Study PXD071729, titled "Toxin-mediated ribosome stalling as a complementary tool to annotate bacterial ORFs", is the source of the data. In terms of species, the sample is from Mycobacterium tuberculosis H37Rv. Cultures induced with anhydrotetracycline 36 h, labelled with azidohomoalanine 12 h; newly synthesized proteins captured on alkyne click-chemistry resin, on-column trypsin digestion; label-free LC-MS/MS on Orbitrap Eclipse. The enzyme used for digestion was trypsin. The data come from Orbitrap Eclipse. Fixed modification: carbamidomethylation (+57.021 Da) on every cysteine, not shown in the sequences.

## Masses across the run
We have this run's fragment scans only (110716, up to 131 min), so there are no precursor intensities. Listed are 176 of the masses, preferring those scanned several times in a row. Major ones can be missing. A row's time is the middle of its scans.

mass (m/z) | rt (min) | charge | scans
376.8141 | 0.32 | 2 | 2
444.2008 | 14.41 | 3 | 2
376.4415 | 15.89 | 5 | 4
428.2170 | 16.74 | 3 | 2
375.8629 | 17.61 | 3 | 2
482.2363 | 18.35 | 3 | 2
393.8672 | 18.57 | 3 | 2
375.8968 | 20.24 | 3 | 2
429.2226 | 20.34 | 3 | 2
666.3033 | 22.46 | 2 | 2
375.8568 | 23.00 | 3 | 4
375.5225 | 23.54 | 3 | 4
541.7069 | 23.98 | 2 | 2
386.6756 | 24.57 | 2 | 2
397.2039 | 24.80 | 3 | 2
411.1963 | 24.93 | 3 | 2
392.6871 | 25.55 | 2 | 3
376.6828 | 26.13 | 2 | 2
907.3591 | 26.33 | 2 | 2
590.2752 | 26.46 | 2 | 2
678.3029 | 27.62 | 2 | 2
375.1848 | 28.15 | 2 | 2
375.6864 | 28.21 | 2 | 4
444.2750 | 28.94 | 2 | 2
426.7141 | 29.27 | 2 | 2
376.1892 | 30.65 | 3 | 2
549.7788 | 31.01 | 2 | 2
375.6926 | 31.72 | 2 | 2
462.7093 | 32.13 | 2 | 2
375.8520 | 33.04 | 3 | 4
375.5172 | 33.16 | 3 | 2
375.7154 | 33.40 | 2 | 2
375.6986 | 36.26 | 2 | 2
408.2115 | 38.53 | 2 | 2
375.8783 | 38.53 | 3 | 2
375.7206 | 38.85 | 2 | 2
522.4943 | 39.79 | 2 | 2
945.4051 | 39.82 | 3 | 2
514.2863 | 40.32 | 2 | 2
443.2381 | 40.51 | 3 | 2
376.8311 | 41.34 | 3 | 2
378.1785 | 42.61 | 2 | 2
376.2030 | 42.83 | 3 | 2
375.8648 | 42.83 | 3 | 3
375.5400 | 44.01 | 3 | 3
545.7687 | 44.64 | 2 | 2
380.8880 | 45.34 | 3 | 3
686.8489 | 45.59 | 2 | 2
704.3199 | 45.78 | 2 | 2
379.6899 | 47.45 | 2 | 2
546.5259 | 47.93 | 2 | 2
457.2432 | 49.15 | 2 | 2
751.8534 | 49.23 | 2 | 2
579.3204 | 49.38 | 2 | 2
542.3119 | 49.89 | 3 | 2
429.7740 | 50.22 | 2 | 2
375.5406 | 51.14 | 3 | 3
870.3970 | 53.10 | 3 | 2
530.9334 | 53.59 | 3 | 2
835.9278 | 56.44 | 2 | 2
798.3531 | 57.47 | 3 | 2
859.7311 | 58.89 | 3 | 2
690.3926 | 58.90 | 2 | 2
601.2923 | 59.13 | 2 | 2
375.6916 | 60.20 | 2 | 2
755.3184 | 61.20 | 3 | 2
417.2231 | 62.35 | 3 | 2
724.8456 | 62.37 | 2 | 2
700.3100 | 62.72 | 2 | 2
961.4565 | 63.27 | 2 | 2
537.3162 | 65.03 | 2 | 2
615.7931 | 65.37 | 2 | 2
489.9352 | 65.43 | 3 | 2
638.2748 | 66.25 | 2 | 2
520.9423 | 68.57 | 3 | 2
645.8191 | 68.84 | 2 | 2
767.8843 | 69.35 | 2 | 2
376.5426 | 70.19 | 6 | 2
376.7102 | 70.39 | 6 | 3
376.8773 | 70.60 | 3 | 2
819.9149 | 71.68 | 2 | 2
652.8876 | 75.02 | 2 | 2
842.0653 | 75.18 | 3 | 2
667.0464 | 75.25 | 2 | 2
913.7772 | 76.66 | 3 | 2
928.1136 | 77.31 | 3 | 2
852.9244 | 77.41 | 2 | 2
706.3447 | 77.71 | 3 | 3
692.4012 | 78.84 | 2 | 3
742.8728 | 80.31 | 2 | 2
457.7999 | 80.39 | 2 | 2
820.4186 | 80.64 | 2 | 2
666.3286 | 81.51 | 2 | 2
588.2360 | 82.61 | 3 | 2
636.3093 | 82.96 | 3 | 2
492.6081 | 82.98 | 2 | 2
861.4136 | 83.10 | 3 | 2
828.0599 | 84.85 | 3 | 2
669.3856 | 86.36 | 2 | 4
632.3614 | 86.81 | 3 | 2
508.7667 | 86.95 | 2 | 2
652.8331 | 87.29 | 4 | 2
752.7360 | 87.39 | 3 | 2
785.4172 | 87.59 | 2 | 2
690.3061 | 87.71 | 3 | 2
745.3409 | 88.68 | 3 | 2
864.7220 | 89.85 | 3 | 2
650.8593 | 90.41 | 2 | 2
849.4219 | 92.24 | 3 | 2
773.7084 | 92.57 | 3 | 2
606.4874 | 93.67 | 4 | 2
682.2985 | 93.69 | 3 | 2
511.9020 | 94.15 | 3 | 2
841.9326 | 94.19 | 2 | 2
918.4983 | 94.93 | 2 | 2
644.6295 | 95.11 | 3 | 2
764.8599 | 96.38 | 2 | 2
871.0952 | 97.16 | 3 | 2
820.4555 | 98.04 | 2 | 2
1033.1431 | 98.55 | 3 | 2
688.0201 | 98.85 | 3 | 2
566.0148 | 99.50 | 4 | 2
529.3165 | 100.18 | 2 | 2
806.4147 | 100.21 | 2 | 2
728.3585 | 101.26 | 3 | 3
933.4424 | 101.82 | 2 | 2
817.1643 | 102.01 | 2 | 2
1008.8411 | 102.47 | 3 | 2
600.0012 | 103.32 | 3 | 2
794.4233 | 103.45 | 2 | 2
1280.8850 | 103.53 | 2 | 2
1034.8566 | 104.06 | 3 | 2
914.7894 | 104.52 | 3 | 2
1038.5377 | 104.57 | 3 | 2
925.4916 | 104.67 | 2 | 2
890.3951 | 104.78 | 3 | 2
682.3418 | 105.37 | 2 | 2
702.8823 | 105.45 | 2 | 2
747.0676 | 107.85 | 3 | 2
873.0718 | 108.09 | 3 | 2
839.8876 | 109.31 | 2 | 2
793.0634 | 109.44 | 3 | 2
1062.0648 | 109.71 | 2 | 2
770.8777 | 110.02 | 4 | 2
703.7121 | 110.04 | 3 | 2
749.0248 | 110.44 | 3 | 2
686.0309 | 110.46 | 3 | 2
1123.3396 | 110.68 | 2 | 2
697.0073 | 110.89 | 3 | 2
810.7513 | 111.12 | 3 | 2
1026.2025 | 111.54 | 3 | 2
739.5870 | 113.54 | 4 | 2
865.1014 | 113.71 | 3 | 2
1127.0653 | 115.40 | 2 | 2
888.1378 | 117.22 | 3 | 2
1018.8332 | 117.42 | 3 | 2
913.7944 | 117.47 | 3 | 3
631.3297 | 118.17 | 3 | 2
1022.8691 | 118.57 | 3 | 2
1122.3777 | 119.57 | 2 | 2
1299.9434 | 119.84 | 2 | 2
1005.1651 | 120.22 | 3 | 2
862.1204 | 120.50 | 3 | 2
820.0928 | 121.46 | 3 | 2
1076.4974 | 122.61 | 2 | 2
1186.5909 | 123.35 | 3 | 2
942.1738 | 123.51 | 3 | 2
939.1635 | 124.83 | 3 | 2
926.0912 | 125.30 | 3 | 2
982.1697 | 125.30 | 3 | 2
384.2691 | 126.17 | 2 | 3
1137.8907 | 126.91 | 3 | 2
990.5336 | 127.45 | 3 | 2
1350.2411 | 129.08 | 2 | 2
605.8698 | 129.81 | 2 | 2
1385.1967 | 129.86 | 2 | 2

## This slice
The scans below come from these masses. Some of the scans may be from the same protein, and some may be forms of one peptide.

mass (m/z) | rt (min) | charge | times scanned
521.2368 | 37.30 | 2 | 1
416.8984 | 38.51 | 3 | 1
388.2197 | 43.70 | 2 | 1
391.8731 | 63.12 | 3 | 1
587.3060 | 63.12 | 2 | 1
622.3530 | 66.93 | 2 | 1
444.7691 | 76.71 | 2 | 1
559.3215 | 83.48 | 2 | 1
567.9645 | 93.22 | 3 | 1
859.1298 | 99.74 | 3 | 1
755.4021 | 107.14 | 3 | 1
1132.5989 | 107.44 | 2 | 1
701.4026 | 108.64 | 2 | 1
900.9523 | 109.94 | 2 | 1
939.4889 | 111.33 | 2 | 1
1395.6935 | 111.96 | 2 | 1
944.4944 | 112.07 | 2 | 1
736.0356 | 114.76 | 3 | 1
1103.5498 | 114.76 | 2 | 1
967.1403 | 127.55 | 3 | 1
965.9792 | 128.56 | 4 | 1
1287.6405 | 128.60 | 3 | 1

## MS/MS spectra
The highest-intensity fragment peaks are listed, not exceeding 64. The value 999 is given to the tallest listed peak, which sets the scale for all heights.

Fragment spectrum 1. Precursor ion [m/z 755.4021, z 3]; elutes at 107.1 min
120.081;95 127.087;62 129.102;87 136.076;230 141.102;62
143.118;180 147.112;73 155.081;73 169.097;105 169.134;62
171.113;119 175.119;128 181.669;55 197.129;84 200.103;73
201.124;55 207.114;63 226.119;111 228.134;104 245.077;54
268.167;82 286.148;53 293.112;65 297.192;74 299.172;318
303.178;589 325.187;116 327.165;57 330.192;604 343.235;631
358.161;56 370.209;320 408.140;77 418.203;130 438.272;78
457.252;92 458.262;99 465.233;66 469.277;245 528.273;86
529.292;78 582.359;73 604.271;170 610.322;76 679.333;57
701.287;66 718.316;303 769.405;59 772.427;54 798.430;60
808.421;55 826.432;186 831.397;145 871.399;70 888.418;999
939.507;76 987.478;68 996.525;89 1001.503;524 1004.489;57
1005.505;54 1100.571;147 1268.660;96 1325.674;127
Shortlist:
#1 AVQAVLDEIGPAVIGLNADDQR	near certain
Ion assignments:
  888.42 y8
  303.18 y2
  1001.50 y9
  370.21 b4
  299.17 b3
  718.32 y6
  469.28 b5
  826.43 b8
  143.12 a2
  604.27 y5
  1100.57 y10
  831.40 y7
  418.20 y3
  175.12 y1
  1325.67 y13
  171.11 b2
  325.19 int(GPAV)
  226.12 int(GPA)
  169.10 int(PA)
  228.13 int(VQ)
  1268.66 y12
  268.17 int(IGP)
  438.27 int(PAVIG)
  939.51 b9
  582.36 b6
  155.08 int(GP)
  200.10 int(QA)
  871.40 y8-NH3
  701.29 y6-NH3
  141.10 int(PA-CO)
  127.09 int(GP-CO)
  358.16 int(LDE)
  808.42 b8-H2O
  245.08 int(DE)
  286.15 y2-NH3

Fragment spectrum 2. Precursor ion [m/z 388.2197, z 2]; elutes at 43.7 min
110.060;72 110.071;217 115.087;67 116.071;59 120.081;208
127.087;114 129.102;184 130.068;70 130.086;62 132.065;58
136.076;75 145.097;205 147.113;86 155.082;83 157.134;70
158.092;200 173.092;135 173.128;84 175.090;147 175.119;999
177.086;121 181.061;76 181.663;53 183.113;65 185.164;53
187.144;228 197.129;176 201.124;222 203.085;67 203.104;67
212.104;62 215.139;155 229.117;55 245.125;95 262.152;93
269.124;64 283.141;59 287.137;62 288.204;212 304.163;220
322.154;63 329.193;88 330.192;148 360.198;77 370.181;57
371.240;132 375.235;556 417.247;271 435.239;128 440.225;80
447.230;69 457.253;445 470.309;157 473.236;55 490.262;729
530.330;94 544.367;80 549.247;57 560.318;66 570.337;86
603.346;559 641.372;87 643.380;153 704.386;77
Shortlist:
#1 ATLDLSR	near certain
Ion assignments:
  175.12 y1
  490.26 y4
  603.35 y5
  375.24 y3
  145.10 a2
  158.09 y1-NH3
  173.09 b2
  245.13 y2-NH3
  262.15 y2
  155.08 b2-H2O
  473.24 y4-NH3
Probable co-eluting peptide: MALPNAR (2+, m/z 386.71): b2 203.09, y3 360.20, y4 457.25, y5 570.34, y6 641.37

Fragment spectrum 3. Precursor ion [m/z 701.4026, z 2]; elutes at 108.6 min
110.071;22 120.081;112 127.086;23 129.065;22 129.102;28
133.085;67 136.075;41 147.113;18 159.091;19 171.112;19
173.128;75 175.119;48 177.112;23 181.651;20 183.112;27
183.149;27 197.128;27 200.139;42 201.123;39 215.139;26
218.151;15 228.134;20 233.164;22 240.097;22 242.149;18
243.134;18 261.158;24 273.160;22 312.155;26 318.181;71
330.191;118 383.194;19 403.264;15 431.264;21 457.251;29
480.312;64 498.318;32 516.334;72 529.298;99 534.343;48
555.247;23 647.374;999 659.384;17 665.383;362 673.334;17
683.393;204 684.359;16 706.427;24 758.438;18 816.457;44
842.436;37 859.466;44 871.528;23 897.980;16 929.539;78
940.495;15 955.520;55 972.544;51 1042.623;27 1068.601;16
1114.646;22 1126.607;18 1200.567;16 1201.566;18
Shortlist:
#1 SSIGSVIVDLAVGGK	likely
Ion assignments:
  330.19 y7++
  129.10 y1-H2O
  261.16 y3
  871.53 y9
  1114.65 y12
  431.26 y5
  758.44 y8
  147.11 y1
  659.38 y7

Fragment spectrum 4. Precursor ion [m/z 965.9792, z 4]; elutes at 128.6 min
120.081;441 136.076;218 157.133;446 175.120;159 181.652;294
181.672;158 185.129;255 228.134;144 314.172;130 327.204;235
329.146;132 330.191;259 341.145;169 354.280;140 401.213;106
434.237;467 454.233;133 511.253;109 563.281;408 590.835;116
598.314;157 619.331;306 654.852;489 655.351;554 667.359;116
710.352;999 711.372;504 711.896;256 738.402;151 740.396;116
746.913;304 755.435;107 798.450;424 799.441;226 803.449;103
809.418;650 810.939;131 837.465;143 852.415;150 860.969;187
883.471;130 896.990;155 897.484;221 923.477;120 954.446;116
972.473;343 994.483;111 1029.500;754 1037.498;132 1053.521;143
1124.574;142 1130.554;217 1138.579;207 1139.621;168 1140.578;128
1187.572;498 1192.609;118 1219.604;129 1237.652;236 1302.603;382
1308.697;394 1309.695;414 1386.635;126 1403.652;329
Shortlist:
#1 AIESAGLRPGADVALALDAAATEFFTDGTGYVFEGTTR	near certain
Ion assignments:
  710.35 y6
  1029.50 y9
  809.42 y7
  655.35 b14++ iso1
  1187.57 y11
  654.85 b14++
  434.24 y4
  157.13 a2
  120.08 imm(F)
  798.45 b8
  1309.70 b14 iso1
  563.28 y5
  1308.70 b14
  1302.60 y12
  972.47 y8
  1403.65 y13
  619.33 b13++
  746.91 b16++
  185.13 b2
  1237.65 b13
  136.08 imm(Y)
  1130.55 y10
  1138.58 b12
  860.97 b18++
  341.15 int(PGAD)
  175.12 y1
  738.40 b16-NH3++
  454.23 b5-H2O
  329.15 int(DAAA)
  314.17 b3
  1386.64 y13-NH3
  511.25 b6-H2O
  803.45 b17++

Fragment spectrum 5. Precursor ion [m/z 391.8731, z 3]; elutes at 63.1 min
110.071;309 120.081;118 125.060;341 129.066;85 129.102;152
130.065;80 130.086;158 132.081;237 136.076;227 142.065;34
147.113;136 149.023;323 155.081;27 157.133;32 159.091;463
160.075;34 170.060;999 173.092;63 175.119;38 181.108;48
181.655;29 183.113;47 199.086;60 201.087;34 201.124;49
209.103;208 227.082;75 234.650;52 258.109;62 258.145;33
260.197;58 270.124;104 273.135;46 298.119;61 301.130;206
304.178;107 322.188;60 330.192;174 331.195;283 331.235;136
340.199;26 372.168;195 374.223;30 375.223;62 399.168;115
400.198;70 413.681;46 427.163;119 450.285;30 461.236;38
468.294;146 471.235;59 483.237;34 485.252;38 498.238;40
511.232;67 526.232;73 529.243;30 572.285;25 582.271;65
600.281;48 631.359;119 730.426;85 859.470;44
Shortlist:
#1 WGAEVYHALK	near certain
Ion assignments:
  159.09 imm(W)
  110.07 imm(H)
  136.08 imm(Y)
  372.17 int(YHA)
  130.09 y1-NH3
  129.10 y1-H2O
  468.29 y4
  147.11 y1
  331.24 y3
  631.36 y5
  730.43 y6
  400.20 int(VYH)
  258.11 int(GAE)
  322.19 int(HAL)
  471.24 int(VYHA)
  260.20 y2
  234.65 y4++
  859.47 y7
  485.25 int(YHAL)
  529.24 int(EVYH)
  450.29 y4-H2O

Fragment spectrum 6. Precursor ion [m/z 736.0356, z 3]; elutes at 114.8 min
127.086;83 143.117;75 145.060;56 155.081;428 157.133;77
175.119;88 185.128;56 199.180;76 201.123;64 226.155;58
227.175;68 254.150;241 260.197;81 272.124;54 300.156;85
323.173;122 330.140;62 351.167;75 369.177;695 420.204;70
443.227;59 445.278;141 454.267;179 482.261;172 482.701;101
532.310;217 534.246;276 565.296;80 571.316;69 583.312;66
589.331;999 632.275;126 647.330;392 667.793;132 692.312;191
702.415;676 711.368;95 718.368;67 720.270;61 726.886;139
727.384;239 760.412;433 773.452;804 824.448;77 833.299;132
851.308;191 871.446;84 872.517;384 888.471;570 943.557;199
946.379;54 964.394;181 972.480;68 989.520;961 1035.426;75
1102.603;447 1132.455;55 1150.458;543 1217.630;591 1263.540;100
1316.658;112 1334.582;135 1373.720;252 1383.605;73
Shortlist:
#1 SGETEDTMIADLAVAIGSGQIK	near certain
Ion assignments:
  589.33 y6
  773.45 y8
  702.42 y7
  1150.46 b11
  872.52 y9
  532.31 y5
  943.56 y10
  851.31 b8
  964.39 b9
  445.28 y4
  1334.58 b13
  833.30 b8-H2O
  1263.54 b12
  300.16 int(IAD)
  260.20 y2
  1035.43 b10
  571.32 y6-H2O
  330.14 int(GSGQ)
  720.27 b7
  145.06 b2
  1132.46 b11-H2O
  946.38 b9-H2O

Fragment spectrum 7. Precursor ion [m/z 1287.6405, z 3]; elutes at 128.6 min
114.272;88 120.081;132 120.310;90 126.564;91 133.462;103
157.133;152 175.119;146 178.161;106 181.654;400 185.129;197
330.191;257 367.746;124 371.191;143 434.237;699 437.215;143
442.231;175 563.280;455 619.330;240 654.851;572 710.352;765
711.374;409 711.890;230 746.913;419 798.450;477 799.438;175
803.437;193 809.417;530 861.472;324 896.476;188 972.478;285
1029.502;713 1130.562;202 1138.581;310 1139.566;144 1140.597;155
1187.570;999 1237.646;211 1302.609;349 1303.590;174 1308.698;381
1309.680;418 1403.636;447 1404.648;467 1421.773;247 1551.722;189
Same neutral mass as scan 4, in a different charge state and at about the same time. Recurring here: that scan's y6, y7, y8, y9, y10, y11, y12 and y13.
Shortlist:
#1 AIESAGLRPGADVALALDAAATEFFTDGTGYVFEGTTR	near certain
Ion assignments:
  1187.57 y11
  710.35 y6
  1029.50 y9
  434.24 y4
  654.85 b14++
  809.42 y7
  798.45 b8
  1404.65 y13 iso1
  563.28 y5
  1403.64 y13
  746.91 b16++
  1308.70 b14
  1302.61 y12
  1138.58 b12
  972.48 y8
  1421.77 b15
  619.33 b13++
  1237.65 b13
  1130.56 y10
  185.13 b2
  896.48 b19++
  157.13 a2
  175.12 y1
  371.19 int(ALDA)
  120.08 imm(F)

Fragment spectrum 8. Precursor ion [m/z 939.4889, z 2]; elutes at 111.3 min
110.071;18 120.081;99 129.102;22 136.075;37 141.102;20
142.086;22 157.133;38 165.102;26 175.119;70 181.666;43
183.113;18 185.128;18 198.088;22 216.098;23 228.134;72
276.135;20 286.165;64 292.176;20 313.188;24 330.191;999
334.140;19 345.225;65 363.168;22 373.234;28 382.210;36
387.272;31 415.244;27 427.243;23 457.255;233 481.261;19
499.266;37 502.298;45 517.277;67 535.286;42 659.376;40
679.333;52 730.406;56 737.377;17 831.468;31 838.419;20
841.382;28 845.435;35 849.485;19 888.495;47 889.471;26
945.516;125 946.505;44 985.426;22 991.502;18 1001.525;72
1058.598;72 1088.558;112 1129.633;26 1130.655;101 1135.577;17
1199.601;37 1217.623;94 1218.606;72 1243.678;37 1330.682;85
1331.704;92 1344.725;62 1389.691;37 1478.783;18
Shortlist:
#1 FADSITNALGGPGIELFR	near certain
Ion assignments:
  945.52 y9
  120.08 imm(F)
  1058.60 y10
  175.12 y1
  1344.73 y13
  888.50 y8
  1243.68 y12
  831.47 y7
  1129.63 y11
  334.14 b3
Probable co-eluting peptide: AIQSFLESGVDLDDVLR (2+, m/z 938.99): b2 185.13, b3 313.19, y3 387.27, y4 502.30, y6 730.41, y7 845.44, y9 1001.53, y10 1088.56, y12 1330.68

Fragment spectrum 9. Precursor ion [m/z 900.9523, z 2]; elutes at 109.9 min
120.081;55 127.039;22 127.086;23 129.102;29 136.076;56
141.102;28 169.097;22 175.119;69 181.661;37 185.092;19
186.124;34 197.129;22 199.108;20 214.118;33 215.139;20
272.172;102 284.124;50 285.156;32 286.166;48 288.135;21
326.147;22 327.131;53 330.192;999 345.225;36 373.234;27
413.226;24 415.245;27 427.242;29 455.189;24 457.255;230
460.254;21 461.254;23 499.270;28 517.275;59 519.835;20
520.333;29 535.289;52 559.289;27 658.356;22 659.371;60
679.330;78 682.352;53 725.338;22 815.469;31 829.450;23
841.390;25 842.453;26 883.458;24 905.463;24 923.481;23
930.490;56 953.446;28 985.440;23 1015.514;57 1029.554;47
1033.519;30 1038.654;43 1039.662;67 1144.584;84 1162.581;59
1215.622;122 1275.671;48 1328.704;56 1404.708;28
Shortlist:
#1 TGGGAELADVDELLDAVR	near certain
Ion assignments:
  1215.62 y11
  1144.58 y10
  175.12 y1
  1328.70 y12
  930.49 y8
  1029.55 y9
  345.23 y3
  815.47 y7
  455.19 b6-H2O
  326.15 b5-H2O
  460.25 y4
Probable co-eluting peptide: NVALELFDAQLDQAVR (2+, m/z 901.48): b2 214.12, b3 285.16, y7 829.45, y9 1015.51, y10 1162.58, y11 1275.67, y12 1404.71

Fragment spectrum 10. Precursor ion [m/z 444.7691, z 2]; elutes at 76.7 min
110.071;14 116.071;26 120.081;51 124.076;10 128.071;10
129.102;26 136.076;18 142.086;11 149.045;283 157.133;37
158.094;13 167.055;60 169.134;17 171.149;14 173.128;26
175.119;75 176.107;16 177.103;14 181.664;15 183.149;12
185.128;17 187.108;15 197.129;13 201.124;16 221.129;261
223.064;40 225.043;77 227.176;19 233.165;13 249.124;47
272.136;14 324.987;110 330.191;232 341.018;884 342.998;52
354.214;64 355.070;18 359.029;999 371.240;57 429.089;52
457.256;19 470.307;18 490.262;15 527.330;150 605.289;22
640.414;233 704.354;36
Shortlist:
#1 TFLGVPVR	near certain
Ion assignments:
  221.13 a2
  640.41 y6
  527.33 y5
  175.12 y1
  354.21 y3-NH3
  371.24 y3
  120.08 imm(F)
  249.12 b2
  470.31 y4
  158.09 y1-NH3

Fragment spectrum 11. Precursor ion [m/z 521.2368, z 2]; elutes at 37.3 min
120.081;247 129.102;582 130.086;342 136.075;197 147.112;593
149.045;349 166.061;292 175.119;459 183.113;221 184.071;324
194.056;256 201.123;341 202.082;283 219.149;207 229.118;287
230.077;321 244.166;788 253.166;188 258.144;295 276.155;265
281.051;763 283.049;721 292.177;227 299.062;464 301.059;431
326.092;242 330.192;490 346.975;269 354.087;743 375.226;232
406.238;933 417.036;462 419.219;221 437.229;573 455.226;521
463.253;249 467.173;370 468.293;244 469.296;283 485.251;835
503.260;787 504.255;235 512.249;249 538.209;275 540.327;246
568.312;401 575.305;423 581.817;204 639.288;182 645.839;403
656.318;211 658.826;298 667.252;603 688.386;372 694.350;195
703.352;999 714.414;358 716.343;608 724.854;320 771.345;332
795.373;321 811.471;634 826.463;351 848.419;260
Shortlist:
#1 SSARTCCAK as its M+1 isotope	toss-up
Ion assignments:
  485.25 b5-H2O
  503.26 b5
  147.11 y1
  129.10 y1-H2O
  130.09 y1-NH3
  201.12 y2-NH3
  795.37 y6
  538.21 y4

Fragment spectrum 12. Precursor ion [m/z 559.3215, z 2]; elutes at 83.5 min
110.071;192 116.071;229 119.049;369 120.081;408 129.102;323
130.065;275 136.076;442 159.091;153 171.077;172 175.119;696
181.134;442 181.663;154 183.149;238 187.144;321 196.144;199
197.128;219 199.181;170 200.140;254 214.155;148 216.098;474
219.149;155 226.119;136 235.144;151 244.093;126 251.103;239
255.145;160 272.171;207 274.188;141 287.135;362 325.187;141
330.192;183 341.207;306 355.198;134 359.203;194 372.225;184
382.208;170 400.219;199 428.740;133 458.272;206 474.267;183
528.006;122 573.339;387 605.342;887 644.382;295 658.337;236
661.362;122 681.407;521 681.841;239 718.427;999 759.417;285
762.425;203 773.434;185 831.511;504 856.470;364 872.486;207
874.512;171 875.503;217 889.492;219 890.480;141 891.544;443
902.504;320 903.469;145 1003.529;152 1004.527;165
Shortlist:
#1 SGAALIFVSPR	near certain
Ion assignments:
  718.43 y6
  605.34 y5
  175.12 y1
  831.51 y7
  216.10 b3
  120.08 imm(F)
  287.14 b4
  272.17 y2
  458.27 y4
  400.22 b5
  359.20 y3
  372.23 a5
  382.21 b5-H2O
  255.15 y2-NH3

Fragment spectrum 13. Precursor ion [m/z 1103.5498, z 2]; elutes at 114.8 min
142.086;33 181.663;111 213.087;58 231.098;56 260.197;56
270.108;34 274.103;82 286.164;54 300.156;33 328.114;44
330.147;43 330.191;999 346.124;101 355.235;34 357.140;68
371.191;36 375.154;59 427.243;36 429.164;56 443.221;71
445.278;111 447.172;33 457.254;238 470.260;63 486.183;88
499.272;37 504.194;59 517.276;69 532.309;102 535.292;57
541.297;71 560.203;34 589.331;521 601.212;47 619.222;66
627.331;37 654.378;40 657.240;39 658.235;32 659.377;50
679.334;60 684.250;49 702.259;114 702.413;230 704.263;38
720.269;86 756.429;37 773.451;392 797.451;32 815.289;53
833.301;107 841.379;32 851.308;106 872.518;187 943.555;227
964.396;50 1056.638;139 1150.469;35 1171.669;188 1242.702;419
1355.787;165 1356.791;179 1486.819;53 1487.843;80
The same neutral mass as scan 6, in a different charge state and at about the same time. Recurring here: that scan's y2, y4, y5, y6, y7, y8, y9 and y10.
Shortlist:
#1 SGETEDTMIADLAVAIGSGQIK	near certain
Ion assignments:
  589.33 y6
  1242.70 y13
  773.45 y8
  702.41 y7
  943.56 y10
  1171.67 y12
  872.52 y9
  1356.79 y14 iso1
  1355.79 y14
  1056.64 y11
  702.26 b7-H2O
  445.28 y4
  833.30 b8-H2O
  851.31 b8
  532.31 y5
  346.12 int(TED)
  486.18 b5-H2O
  720.27 b7
  274.10 b3
  357.14 b4-H2O
  619.22 b6
  504.19 b5
  375.15 b4
  213.09 int(ET-H2O)
  231.10 int(ET)
  260.20 y2
  1486.82 y15
  964.40 b9
  601.21 b6-H2O
  328.11 int(TED-H2O)
  756.43 y8-NH3
  371.19 int(ADLA)
  1150.47 b11
  355.24 int(LAVA)
  447.17 int(TEDT)
  300.16 int(IAD)

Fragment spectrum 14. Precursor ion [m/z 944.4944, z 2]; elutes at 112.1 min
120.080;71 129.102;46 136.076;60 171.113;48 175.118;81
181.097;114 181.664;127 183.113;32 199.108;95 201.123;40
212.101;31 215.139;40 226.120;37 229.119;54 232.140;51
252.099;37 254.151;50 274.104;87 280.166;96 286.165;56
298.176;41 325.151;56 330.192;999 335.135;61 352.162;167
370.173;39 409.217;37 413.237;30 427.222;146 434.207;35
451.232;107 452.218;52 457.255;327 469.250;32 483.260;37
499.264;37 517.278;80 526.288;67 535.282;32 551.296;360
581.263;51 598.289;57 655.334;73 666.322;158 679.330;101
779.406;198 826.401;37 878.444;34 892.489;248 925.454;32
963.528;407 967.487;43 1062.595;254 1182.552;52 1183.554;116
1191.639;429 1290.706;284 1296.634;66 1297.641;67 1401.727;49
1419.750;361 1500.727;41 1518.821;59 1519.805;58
Shortlist:
#1 GNPTVEVEVALIDGTFAR	near certain
Ion assignments:
  1191.64 y11
  963.53 y9
  1419.75 y13
  551.30 y5
  1290.71 y12
  1062.60 y10
  892.49 y8
  779.41 y7
  352.16 b4-H2O
  666.32 y6
  427.22 int(PTVE)
  181.10 int(PT-H2O)
  451.23 b5-H2O
  280.17 int(PTV-H2O)
  199.11 int(PT)
  274.10 int(DGT)
  175.12 y1
  655.33 int(PTVEVE)
  120.08 imm(F)
  526.29 int(PTVEV)
  1518.82 y14
  598.29 b6
  229.12 int(VE)
  452.22 b5-NH3
  581.26 b6-NH3
  171.11 int(VA)
  298.18 int(PTV)
  201.12 int(TV)
  370.17 b4
  826.40 b8
  252.10 b3-NH3
  183.11 int(TV-H2O)
  413.24 int(EVAL)

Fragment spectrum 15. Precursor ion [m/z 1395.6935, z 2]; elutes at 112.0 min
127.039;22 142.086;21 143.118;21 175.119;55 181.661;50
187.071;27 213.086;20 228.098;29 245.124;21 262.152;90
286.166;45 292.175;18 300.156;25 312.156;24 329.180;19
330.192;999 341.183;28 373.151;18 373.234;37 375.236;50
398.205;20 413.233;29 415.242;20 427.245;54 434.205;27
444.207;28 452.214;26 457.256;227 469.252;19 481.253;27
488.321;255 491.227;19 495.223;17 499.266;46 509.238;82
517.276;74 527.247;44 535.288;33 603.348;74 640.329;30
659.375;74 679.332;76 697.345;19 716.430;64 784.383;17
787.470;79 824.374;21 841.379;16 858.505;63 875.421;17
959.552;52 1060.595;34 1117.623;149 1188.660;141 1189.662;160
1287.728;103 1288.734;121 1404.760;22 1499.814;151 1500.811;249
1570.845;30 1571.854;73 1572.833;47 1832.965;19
Shortlist:
#1 EGLSTGLGDEGGFAPDVAGTTAALDLISR	near certain
Ion assignments:
  488.32 y4
  1500.81 y15 iso1
  1189.66 y12 iso1
  1499.81 y15
  1117.62 y11
  1188.66 y12
  1288.73 y13 iso1
  1287.73 y13
  262.15 y2
  787.47 y7
  603.35 y5
  716.43 y6
  858.51 y8
  175.12 y1
  959.55 y9
  375.24 y3
  527.25 b6-H2O
  1060.60 y10
  1570.85 y16
  640.33 b7-H2O
  187.07 b2
  300.16 b3
  312.16 int(PDV)
  245.12 y2-NH3
  329.18 int(TGLG)

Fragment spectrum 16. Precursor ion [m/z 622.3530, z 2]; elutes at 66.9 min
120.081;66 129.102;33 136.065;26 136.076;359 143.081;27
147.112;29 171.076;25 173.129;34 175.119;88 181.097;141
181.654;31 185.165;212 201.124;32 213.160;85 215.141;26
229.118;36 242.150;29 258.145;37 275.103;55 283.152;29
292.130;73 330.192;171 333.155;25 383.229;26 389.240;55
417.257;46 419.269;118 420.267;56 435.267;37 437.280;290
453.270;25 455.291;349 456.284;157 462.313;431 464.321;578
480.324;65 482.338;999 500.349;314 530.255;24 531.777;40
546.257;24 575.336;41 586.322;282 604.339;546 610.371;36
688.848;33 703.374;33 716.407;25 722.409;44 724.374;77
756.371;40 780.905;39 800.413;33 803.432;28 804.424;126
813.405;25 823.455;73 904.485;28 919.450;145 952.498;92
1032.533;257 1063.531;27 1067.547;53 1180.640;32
Shortlist: no peptide assigned

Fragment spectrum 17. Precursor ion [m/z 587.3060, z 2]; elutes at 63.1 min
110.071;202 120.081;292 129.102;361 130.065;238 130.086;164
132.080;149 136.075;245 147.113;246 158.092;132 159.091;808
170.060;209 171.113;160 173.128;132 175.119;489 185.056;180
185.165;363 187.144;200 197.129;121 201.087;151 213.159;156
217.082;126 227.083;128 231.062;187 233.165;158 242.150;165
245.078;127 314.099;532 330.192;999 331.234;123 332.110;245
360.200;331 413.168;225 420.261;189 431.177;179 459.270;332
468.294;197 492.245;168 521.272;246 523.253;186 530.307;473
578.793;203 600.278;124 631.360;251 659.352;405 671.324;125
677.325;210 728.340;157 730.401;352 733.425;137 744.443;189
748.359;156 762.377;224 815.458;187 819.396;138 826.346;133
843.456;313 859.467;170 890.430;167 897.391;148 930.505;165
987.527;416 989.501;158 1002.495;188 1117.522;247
Same neutral mass as scan 5, at another charge and at about the same time. Recurring here: that scan's y1, y3, y4, y5 and y7.
Shortlist:
#1 WGAEVYHALK	near certain
Ion assignments:
  159.09 imm(W)
  987.53 y9
  129.10 y1-H2O
  631.36 y5
  147.11 y1
  136.08 imm(Y)
  578.79 parent-NH3++
  110.07 imm(H)
  468.29 y4
  859.47 y7
  930.51 y8
  130.09 y1-NH3
  331.23 y3
Probable co-eluting peptide: DDTVIVDGGGTAEAVANR (3+, m/z 587.29): y1 175.12, b2 231.06, b3 332.11, y3 360.20, b4 431.18, y4 459.27, y5 530.31, y6 659.35, y11 1002.50, y12 1117.52

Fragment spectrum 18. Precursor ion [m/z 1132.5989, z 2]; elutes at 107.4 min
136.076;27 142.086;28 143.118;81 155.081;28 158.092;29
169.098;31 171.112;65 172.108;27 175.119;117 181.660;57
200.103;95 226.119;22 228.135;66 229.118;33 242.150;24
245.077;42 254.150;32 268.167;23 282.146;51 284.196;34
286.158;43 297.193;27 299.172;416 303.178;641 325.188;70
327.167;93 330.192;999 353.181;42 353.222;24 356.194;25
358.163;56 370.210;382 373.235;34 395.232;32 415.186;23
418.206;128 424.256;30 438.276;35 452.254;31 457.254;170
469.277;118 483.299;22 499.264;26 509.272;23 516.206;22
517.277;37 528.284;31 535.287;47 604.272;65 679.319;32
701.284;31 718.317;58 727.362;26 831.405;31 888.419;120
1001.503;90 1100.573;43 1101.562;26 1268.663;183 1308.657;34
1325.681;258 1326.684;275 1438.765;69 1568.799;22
Same neutral mass as scan 1, at another charge and at about the same time. Recurring here: scan 1's y5, y6, y7, y8, y9, y10, y12 and y13.
Shortlist:
#1 AVQAVLDEIGPAVIGLNADDQR	near certain
Ion assignments:
  303.18 y2
  299.17 b3
  370.21 b4
  1326.68 y13 iso1
  1325.68 y13
  1268.66 y12
  418.21 y3
  888.42 y8
  469.28 b5
  175.12 y1
  200.10 int(QA)
  1001.50 y9
  143.12 a2
  325.19 int(GPAV)
  1438.77 y14
  228.14 int(VQ)
  604.27 y5
  171.11 b2
  718.32 y6
  358.16 int(LDE)
  282.15 b3-NH3
  1100.57 y10
  245.08 int(DE)
  353.18 b4-NH3
  284.20 int(AVL)
  1308.66 y13-NH3
  229.12 int(LD)
  452.25 b5-NH3
  831.41 y7
  169.10 int(PA)
  701.28 y6-NH3
  158.09 y1-NH3
  155.08 int(GP)
  172.11 int(QA-CO)
  356.19 int(GLNA)
  268.17 int(IGP)
  415.19 int(DEIG)
  516.21 y4-NH3
  226.12 int(GPA)

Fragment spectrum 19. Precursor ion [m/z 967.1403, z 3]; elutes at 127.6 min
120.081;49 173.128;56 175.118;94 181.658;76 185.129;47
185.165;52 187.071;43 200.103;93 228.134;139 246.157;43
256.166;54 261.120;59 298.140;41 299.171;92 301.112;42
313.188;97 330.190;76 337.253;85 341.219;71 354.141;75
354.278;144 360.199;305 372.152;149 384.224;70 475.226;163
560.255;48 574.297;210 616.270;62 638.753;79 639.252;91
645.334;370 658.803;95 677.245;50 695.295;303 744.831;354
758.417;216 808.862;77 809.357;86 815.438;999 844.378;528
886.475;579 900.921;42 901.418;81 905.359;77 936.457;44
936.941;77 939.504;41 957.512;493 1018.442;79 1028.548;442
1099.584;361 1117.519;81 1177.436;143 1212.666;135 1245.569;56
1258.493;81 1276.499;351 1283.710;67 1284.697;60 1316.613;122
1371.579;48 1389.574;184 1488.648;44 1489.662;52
Shortlist:
#1 ADGQPFSDDDEVLVQALAAAAGIAVDNAR	near certain
Ion assignments:
  815.44 y8
  886.48 y9
  957.51 y10
  1028.55 y11
  645.33 y6
  1099.58 y12
  1276.50 b12
  360.20 y3
  758.42 y7
  574.30 y5
  1389.57 b13
  475.23 y4
  372.15 b4
  1177.44 b11
  228.13 int(VQ)
  1212.67 y13
  313.19 int(QAL)
  175.12 y1
  200.10 int(QA)
  299.17 int(VQA)
  1258.49 b12-H2O
  354.14 b4-H2O
  341.22 int(LVQ)
  384.22 int(QALA)
  1283.71 y14
  616.27 b6
  256.17 int(ALA)
  1489.66 b14 iso1
  677.25 int(PFSDDD)
  120.08 imm(F)
  1371.58 b13-H2O
  185.13 int(AL)
  1488.65 b14
  187.07 b2
  246.16 y2
  301.11 int(DGQ)
  939.50 y10-H2O

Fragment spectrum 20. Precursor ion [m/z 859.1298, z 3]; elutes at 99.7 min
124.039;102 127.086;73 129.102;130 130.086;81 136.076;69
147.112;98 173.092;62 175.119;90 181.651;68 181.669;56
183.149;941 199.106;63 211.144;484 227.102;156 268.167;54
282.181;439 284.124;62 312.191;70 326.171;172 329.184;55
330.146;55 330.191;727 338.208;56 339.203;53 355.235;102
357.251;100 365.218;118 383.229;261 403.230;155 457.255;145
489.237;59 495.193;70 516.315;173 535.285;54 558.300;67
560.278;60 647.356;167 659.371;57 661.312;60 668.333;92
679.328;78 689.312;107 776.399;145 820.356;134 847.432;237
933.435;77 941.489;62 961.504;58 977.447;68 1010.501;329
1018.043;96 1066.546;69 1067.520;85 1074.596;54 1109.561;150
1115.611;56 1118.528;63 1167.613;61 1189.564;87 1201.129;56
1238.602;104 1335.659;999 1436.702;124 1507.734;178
Shortlist:
#1 AAVDALLAGRPVNPDQRPSIGCGIK	very likely
Ion assignments:
  647.36 y6
  129.10 y1-H2O
  147.11 y1
  1018.04 y19++
  130.09 y1-NH3
  558.30 y10++
  1167.61 y22++
  961.50 y18++
  1115.61 y10
  1074.60 y20++
Probable co-eluting peptide: PIATPEVYAEMLGQAK (2+, m/z 859.44): b2 211.14, b3 282.18, b4 383.23, y4 403.23, y5 516.32, y7 776.40, y8 847.43, y9 1010.50, y10 1109.56, y11 1238.60, y12 1335.66, y13 1436.70, y14 1507.73

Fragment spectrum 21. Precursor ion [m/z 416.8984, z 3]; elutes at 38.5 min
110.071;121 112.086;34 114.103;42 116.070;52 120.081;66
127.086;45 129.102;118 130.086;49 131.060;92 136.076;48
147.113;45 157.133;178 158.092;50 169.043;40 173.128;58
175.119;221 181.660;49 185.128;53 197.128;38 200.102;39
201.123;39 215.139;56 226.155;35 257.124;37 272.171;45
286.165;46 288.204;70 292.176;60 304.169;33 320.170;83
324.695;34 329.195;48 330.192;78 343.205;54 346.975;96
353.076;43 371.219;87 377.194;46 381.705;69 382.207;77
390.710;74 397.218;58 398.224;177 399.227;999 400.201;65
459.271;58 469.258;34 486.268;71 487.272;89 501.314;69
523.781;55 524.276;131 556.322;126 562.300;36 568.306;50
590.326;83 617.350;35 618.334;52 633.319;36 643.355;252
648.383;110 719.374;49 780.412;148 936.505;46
Shortlist:
#1 LAQGVHSGGIGRP	near certain
Ion assignments:
  643.36 y7
  157.13 a2
  780.41 y8
  524.28 y11-NH3++
  556.32 y6
  110.07 imm(H)
  390.71 y8++
  381.71 y8-H2O++
  523.78 y11-H2O++
  185.13 b2
  116.07 y1
  568.31 y12++
  329.20 y3
  936.51 y10
  272.17 y2
  257.12 int(AQG)
  112.09 imm(R-NH3)

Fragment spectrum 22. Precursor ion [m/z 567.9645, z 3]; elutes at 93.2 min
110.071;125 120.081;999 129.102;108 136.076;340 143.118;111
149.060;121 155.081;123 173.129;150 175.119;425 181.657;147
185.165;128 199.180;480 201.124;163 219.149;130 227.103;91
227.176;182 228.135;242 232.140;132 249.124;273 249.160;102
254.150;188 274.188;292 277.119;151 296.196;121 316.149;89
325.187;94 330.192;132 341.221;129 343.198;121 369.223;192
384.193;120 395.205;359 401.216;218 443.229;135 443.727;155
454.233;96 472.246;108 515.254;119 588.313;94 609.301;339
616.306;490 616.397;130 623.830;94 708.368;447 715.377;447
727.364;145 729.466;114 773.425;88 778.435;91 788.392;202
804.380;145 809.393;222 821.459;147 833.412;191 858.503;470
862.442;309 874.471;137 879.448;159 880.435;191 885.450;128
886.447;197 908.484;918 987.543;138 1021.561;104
Shortlist:
#1 VQIVGDDIFVTNPER	near certain
Ion assignments:
  120.08 imm(F)
  616.31 y5
  715.38 y6
  175.12 y1
  862.44 y7
  249.12 y4-H2O++
  228.14 b2
  401.22 y3
  727.36 b7
  341.22 b3
  384.19 y3-NH3
  515.25 y4
Probable co-eluting peptide: LLSLVVDGYR (2+, m/z 567.83): b2 227.18, y3 395.21, y5 609.30, y6 708.37, y7 821.46, y8 908.48

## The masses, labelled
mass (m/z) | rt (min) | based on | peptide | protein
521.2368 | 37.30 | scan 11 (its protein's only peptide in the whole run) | SSARTCCAK as its M+1 isotope (only a guess) | PE-PGRS family protein (A0AA44RLF5), if the peptide is right (rests on one peptide)
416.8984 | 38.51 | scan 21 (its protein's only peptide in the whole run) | LAQGVHSGGIGRP | Probable transmembrane protein (I6XER9) (rests on one peptide)
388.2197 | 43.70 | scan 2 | ATLDLSR | deaD
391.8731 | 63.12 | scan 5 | WGAEVYHALK | eno
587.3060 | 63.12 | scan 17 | WGAEVYHALK | eno
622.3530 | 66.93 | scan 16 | no label | -
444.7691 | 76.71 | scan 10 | TFLGVPVR | dosT (or a close relative)
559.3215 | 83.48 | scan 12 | SGAALIFVSPR | deaD
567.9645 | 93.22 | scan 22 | VQIVGDDIFVTNPER | eno
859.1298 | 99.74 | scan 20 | AAVDALLAGRPVNPDQRPSIGCGIK | Conserved protein (P71990)
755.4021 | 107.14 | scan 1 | AVQAVLDEIGPAVIGLNADDQR | eno
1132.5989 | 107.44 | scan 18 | AVQAVLDEIGPAVIGLNADDQR | eno
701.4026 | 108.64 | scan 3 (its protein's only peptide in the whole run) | SSIGSVIVDLAVGGK (uncertain) | Rv1502 (or a close relative), if the peptide is right (rests on one peptide)
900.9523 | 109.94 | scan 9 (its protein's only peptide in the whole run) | TGGGAELADVDELLDAVR | DUF402 domain-containing protein (O06149) (rests on one peptide)
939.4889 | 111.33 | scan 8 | FADSITNALGGPGIELFR | deaD
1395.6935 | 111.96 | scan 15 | EGLSTGLGDEGGFAPDVAGTTAALDLISR | eno
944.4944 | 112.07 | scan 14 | GNPTVEVEVALIDGTFAR | eno
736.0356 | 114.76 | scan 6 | SGETEDTMIADLAVAIGSGQIK | eno
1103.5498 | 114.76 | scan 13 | SGETEDTMIADLAVAIGSGQIK | eno
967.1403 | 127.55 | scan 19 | ADGQPFSDDDEVLVQALAAAAGIAVDNAR | dosT
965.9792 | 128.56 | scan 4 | AIESAGLRPGADVALALDAAATEFFTDGTGYVFEGTTR | eno
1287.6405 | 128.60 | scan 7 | AIESAGLRPGADVALALDAAATEFFTDGTGYVFEGTTR | eno

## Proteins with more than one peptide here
- Scans 1, 4, 5, 6, 7, 13, 14, 15, 17, 18 and 22: 7 peptides of Enolase (eno, P9WNL1). These scans cover residues 17-34, 66-87, 180-189, 195-261, 305-319 and 365-386 of its 429 residues.
- Scans 2, 8 and 12: 3 peptides of ATP-dependent RNA helicase DeaD (deaD, P9WH05). These scans cover residues 150-156, 347-357 and 392-409 of its 563 residues.
- Scans 10 and 19: 2 peptides of Oxygen sensor histidine kinase response regulator DosT (dosT, P9WGK1). These scans cover residues 152-159 and 174-202 of its 573 residues. 1 of the peptides could also come from a close relative.